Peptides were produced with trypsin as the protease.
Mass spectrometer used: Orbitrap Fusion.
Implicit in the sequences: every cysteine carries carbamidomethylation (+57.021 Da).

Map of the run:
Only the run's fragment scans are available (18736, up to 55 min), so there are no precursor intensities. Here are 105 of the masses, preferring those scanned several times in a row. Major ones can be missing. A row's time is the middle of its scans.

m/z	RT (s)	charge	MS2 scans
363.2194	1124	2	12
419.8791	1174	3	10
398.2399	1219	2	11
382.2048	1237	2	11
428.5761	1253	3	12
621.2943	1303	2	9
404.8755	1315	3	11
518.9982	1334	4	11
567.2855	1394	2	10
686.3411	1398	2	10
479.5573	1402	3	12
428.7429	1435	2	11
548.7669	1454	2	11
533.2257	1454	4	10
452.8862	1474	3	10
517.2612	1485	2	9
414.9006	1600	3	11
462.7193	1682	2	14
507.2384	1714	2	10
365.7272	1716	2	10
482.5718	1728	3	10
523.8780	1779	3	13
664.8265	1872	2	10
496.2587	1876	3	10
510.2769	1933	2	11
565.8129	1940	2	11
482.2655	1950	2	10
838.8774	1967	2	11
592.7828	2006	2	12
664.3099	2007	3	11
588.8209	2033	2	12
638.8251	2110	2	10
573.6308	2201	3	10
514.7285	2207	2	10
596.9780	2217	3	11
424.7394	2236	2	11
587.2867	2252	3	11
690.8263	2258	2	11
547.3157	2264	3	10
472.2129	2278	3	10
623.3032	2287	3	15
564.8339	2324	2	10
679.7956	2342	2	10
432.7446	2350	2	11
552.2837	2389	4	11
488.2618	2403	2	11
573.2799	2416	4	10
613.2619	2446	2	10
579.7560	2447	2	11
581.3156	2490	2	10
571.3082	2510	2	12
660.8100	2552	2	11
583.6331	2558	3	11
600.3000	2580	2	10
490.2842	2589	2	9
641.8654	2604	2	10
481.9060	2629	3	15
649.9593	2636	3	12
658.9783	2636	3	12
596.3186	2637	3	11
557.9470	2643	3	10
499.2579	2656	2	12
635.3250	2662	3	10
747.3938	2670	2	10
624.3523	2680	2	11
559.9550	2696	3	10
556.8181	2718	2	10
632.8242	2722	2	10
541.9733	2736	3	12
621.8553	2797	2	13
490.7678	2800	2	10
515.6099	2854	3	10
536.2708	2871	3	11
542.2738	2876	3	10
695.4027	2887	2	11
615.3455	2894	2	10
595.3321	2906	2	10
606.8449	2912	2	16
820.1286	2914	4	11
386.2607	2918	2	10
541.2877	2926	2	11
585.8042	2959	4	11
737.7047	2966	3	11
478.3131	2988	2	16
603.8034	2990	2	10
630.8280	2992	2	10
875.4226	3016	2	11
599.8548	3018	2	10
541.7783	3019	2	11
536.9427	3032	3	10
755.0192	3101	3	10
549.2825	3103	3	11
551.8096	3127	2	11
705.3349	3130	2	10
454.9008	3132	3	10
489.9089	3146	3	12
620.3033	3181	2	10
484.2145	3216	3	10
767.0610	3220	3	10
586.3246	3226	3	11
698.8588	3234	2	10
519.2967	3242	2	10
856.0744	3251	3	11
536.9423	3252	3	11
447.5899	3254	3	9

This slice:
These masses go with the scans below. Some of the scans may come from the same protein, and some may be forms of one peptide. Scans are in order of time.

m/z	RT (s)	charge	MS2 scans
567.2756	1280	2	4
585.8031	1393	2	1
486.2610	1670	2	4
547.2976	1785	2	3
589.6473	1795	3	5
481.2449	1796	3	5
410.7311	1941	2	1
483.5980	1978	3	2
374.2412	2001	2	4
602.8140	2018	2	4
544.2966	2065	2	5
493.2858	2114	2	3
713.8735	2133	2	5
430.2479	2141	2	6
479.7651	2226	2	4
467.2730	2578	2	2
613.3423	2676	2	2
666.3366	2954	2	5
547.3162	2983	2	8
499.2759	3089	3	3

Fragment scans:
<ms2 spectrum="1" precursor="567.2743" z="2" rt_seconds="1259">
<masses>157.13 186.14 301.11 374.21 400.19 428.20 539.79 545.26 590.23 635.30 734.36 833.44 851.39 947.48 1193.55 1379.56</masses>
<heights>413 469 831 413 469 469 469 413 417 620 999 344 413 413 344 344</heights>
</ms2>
Fragment annotation:
y3	374.21
y5	635.30
y6	734.36
y7	833.44
y8	947.48
b3	301.11
b4	400.19
Best match: DANVVCTAQR
Probability correct: 90%

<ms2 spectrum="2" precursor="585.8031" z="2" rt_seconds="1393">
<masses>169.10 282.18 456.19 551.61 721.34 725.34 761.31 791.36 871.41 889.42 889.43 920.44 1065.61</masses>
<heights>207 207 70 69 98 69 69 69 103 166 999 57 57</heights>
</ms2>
Fragment annotation:
y7	721.34
y9	889.43
b2	169.10
b3	282.18
y9-18	871.41
Best match: PALPAGTEDTAK
Probability correct: 75%

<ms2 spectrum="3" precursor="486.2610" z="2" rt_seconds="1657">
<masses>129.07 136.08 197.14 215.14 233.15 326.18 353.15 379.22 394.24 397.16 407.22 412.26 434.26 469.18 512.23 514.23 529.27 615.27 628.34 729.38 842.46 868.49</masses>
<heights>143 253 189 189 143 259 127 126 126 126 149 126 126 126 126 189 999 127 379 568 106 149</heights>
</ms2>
Fragment annotation:
y5	529.27
y6	628.34
y7	729.38
y8	842.46
Best match: ELTVPGAER
Probability correct: 99%

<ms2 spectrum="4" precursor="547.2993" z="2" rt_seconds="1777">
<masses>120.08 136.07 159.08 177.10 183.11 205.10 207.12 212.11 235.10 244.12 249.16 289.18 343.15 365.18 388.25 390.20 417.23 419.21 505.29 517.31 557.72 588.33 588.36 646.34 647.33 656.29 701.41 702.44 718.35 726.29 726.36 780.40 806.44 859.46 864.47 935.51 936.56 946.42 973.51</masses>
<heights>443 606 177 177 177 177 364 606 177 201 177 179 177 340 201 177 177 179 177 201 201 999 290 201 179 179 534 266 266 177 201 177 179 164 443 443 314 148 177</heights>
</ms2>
Fragment annotation:
y3	289.18
y4	388.25
y6	588.33
y7	701.41
y8	864.47
y9	935.51
b2	159.08
b3-18	212.11
Y immonium	136.07
Best match: ASAYIAEVAAK
Probability correct: 99%

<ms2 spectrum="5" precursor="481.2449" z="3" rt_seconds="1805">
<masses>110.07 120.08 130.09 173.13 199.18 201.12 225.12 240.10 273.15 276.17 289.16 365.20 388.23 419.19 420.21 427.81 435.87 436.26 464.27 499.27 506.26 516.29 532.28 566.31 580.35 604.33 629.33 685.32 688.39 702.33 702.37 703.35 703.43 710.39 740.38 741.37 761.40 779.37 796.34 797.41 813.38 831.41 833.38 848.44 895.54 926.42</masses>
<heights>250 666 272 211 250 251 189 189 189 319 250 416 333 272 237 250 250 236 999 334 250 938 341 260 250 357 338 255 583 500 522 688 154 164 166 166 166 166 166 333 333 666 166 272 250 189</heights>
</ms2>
Fragment annotation:
y2	289.16
y3	388.23
y4	516.29
y6	702.37
y7	831.41
b3	365.20
b4	464.27
b6	740.38
b7	797.41
b8	926.42
y4-17	499.27
y6-17	685.32
y7-18	813.38
b7-18	779.37
H immonium	110.07
F immonium	120.08
Best match: HLNVFEGEQVNR
Probability correct: 99%

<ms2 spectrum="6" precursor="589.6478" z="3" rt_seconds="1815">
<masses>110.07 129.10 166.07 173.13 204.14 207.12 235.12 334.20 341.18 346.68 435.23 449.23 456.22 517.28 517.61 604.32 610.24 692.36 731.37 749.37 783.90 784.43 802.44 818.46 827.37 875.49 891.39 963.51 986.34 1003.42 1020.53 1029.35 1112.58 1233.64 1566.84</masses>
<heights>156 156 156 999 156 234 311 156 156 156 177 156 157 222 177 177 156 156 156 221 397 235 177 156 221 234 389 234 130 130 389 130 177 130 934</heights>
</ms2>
Fragment annotation:
y2	204.14
y4	456.22
y6	692.36
y6^2	346.68
y7	749.37
y9	963.51
y10	1020.53
y12	1233.64
y15	1566.84
y15^2	783.90
b4	435.23
y1-18	129.10
y7-18	731.37
a2	173.13
H immonium	110.07
Best match: SLPHVNVGTIGHVDHGK
Probability correct: 99%

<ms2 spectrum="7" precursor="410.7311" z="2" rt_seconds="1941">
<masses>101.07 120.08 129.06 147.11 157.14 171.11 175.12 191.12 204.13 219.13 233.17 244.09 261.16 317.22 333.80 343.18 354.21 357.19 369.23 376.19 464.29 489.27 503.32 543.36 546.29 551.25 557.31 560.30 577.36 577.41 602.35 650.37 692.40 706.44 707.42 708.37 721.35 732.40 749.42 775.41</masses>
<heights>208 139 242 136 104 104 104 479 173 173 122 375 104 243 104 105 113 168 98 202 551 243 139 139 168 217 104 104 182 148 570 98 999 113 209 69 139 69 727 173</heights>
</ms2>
Fragment annotation:
y1	147.11
y2	204.13
y3	317.22
y4	464.29
y5	577.36
y6	692.40
y7	749.42
b2	129.06
b3	244.09
y7-17	732.40
a2	101.07
internal IG	171.11
internal LF	261.16
internal DLFI	489.27
Best match: AGDLFIGK
Probability correct: 99%

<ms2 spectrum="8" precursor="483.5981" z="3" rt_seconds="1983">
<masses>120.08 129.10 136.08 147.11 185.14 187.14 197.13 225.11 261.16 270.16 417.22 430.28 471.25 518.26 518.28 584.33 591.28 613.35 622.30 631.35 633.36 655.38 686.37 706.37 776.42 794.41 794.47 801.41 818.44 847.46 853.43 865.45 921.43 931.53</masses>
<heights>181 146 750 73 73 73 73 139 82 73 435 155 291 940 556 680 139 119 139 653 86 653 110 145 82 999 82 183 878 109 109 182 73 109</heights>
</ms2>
Fragment annotation:
y3	417.22
y4	518.26
y5	631.35
y6	794.41
y7	865.45
b4	471.25
b5	584.33
b6	655.38
b7	818.44
b8	931.53
y5-18	613.35
y6-18	776.42
b7-17	801.41
Y immonium	136.08
Best match: KVDQLAYLTNQR
Probability correct: 99%

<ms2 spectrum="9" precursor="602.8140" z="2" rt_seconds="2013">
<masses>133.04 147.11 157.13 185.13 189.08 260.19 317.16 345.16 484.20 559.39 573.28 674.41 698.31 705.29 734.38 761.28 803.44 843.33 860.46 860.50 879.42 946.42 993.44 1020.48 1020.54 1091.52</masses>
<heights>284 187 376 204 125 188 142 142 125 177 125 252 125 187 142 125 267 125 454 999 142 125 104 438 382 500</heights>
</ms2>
Fragment annotation:
y2	260.19
y5	559.39
y6	674.41
y7	803.44
y8	860.46
y9	1020.48
y10	1091.52
b2	185.13
b3	345.16
a2	157.13
a3	317.16
C(cam) immonium	133.04
Best match: IACGEDSLVIK
Probability correct: 99%

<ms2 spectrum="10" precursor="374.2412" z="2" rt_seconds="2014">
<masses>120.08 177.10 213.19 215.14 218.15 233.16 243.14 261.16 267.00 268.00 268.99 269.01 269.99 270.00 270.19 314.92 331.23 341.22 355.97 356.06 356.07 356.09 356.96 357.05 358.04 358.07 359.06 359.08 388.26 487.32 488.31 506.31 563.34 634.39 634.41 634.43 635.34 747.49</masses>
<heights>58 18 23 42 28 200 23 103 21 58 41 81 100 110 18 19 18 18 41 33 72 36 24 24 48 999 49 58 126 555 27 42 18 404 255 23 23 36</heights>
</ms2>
Fragment annotation:
y2	218.15
y3	331.23
y4	388.26
y5	487.32
y6	634.39
b2	261.16
a2	233.16
internal VGLA	341.22
F immonium	120.08
Best match: IFVGLAK
Probability correct: 98%

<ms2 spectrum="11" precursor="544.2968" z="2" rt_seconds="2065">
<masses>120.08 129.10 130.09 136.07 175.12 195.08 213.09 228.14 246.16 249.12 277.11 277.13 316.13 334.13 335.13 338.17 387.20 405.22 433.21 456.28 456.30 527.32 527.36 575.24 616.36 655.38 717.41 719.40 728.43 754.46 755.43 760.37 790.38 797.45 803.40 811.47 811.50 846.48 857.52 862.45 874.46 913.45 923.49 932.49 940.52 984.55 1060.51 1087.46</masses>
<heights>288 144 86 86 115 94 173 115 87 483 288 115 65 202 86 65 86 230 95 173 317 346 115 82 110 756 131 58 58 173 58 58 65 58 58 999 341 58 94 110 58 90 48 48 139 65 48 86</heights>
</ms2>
Fragment annotation:
y5	527.32
y6	655.38
y7	754.46
y8	811.47
y9	940.52
b2	277.11
b3	334.13
b4	433.21
y9-17	923.49
b3-18	316.13
a2	249.12
F immonium	120.08
Best match: FEGVQAPLAR
Probability correct: 99%

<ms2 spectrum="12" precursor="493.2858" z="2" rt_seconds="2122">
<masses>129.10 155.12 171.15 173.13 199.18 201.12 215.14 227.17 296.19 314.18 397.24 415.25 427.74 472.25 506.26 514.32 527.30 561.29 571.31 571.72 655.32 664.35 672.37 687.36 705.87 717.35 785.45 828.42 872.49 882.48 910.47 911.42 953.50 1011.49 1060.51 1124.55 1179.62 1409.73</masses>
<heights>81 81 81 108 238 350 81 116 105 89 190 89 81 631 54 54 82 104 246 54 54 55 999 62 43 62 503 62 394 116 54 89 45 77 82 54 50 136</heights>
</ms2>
Fragment annotation:
y4	472.25
y5	571.31
y6	672.37
y7	785.45
y8	872.49
b2	201.12
b4	415.25
b5	514.32
y8-18^2	427.74
b3-18	296.19
b4-18	397.24
a2	173.13
internal IT	215.14
Best match: LSITVPAER
Probability correct: 99%

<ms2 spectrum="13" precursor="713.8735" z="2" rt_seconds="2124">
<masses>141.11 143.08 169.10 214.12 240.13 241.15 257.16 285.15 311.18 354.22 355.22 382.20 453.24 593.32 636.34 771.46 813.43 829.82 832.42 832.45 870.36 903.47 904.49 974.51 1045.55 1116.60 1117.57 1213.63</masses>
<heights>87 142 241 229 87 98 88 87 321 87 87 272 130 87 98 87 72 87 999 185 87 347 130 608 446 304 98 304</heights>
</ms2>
Fragment annotation:
y8	832.42
y9	903.47
y10	974.51
y11	1045.55
y12	1116.60
y13	1213.63
b3	214.12
b5	382.20
b6	453.24
Best match: AAAPAAAAPVFAAGDR
Probability correct: 90%

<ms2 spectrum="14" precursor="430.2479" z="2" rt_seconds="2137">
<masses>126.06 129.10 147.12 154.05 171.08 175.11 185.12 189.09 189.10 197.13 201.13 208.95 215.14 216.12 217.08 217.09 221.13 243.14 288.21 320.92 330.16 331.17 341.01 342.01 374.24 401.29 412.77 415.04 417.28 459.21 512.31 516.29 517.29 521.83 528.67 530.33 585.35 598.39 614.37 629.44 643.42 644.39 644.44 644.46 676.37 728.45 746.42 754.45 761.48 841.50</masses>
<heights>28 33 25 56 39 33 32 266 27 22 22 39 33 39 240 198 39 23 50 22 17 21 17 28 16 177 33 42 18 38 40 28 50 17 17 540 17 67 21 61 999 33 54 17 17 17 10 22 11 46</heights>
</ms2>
Fragment annotation:
y2	288.21
y3	401.29
y4	530.33
y5	643.42
b2	217.09
b3	330.16
b4	459.21
y4-18	512.31
a2	189.09
Best match: TDIEILR
Probability correct: 95%

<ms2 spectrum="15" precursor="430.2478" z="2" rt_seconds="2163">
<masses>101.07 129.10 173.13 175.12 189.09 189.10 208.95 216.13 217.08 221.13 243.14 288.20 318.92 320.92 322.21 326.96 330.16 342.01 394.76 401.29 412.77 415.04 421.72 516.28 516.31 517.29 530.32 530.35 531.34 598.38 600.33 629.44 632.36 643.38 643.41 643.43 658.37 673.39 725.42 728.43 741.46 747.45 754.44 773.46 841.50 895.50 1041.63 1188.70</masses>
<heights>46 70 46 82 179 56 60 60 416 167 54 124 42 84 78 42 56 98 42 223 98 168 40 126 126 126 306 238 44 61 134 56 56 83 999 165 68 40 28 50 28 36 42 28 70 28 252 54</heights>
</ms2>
The same precursor as scan 14 and at about the same time. Recurring here: scan 14's b3, y2, y3, y4 and y5.
Fragment annotation:
y1	175.12
y2	288.20
y3	401.29
y4	530.32
y5	643.41
y5^2	322.21
b2	217.08
b3	330.16
a2	189.09
Best match: TDIEILR
Probability correct: 95%

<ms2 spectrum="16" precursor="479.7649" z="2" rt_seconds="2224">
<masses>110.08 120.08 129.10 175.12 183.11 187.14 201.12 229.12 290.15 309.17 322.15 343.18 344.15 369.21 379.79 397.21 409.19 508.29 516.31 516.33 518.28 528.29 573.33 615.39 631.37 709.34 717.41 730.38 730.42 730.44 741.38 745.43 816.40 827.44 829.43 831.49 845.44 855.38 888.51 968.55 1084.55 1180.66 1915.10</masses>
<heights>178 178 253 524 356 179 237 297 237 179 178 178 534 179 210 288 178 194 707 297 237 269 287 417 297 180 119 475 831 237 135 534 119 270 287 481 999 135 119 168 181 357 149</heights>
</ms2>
Fragment annotation:
y1	175.12
y2	290.15
y4	516.31
y5	615.39
y6	730.42
y7	845.44
b2	229.12
b3	344.15
y7-18	827.44
a2	201.12
Best match: LDDVILDR
Probability correct: 99%

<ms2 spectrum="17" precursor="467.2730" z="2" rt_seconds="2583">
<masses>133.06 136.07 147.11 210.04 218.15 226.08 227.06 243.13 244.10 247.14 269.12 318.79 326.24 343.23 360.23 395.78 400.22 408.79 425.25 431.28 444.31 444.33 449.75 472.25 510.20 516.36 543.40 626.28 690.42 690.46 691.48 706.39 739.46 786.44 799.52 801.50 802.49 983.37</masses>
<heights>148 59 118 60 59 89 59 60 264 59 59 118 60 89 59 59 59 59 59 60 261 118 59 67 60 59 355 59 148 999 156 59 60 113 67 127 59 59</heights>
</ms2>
Fragment annotation:
y1	147.11
y2	218.15
y4	444.31
y5	543.40
y6	690.46
b2	244.10
y7-17	801.50
b2-18	226.08
b2-17	227.06
internal VLL	326.24
Best match: DQFVLLAK
Probability correct: 99%

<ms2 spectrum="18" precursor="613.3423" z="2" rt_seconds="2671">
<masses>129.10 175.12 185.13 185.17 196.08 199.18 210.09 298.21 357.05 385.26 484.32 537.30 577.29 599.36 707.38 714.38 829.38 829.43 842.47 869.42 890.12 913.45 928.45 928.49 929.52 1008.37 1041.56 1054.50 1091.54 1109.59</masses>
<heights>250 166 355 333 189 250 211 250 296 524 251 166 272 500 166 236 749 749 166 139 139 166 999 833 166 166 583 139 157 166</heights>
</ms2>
Fragment annotation:
y3	385.26
y4	484.32
y5	599.36
y6	714.38
y8	928.49
y9	1041.56
b2	185.13
b3	298.21
Best match: ALIVDDDVPIR
Probability correct: 99%

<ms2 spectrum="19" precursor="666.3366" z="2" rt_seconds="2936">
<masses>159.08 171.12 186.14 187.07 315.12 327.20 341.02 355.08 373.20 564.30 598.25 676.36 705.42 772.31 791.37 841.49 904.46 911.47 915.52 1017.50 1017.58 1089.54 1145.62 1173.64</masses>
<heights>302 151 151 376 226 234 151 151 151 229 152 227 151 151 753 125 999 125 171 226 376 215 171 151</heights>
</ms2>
Fragment annotation:
y6	676.36
y7	791.37
y8	904.46
y10	1145.62
b2	187.07
b3	315.12
y10-18^2	564.30
Best match: DAQLLDTLEGEK
Probability correct: 90%

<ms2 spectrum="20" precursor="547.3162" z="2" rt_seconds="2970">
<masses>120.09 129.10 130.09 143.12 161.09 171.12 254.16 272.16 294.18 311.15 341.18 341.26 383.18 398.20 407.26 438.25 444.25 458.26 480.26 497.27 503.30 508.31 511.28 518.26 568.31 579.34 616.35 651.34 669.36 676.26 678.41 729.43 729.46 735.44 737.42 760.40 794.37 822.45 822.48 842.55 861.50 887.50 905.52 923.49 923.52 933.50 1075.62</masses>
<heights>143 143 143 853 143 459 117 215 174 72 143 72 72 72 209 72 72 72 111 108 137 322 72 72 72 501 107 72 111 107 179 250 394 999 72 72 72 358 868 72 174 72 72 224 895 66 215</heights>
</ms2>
Fragment annotation:
y2	294.18
y3	407.26
y4	508.31
y5	579.34
y6	678.41
y7	735.44
y8	822.48
y9	923.52
b3	272.16
y1-18	129.10
y1-17	130.09
y9-18	905.52
b4-18	341.18
b5-18	398.20
b6-18	497.27
b7-18	568.31
b8-18	669.36
a2	143.12
Best match: GLTSGVATLFK
Probability correct: 99%

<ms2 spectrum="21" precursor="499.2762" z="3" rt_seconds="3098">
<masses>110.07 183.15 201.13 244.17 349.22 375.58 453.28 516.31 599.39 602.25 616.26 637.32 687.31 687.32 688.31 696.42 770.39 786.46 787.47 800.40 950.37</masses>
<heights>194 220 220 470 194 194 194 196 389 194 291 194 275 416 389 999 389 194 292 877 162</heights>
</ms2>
Fragment annotation:
y2	244.17
y5	599.39
y6	696.42
b5	616.26
b6	687.31
b7	800.40
Best match: YSDHIALPIELPK
Probability correct: 90%

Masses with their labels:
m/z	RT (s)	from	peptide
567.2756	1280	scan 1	DANVVCTAQR
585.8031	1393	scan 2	PALPAGTEDTAK (uncertain)
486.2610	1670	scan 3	ELTVPGAER
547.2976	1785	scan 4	ASAYIAEVAAK
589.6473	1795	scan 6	SLPHVNVGTIGHVDHGK
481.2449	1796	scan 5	HLNVFEGEQVNR
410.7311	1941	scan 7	AGDLFIGK
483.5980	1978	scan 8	KVDQLAYLTNQR
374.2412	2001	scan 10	IFVGLAK
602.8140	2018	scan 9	IACGEDSLVIK
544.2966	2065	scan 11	FEGVQAPLAR
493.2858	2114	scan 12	LSITVPAER
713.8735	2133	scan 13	AAAPAAAAPVFAAGDR
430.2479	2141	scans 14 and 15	TDIEILR
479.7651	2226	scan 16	LDDVILDR
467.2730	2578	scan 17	DQFVLLAK
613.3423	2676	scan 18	ALIVDDDVPIR
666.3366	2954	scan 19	DAQLLDTLEGEK
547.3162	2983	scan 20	GLTSGVATLFK
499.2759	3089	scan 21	YSDHIALPIELPK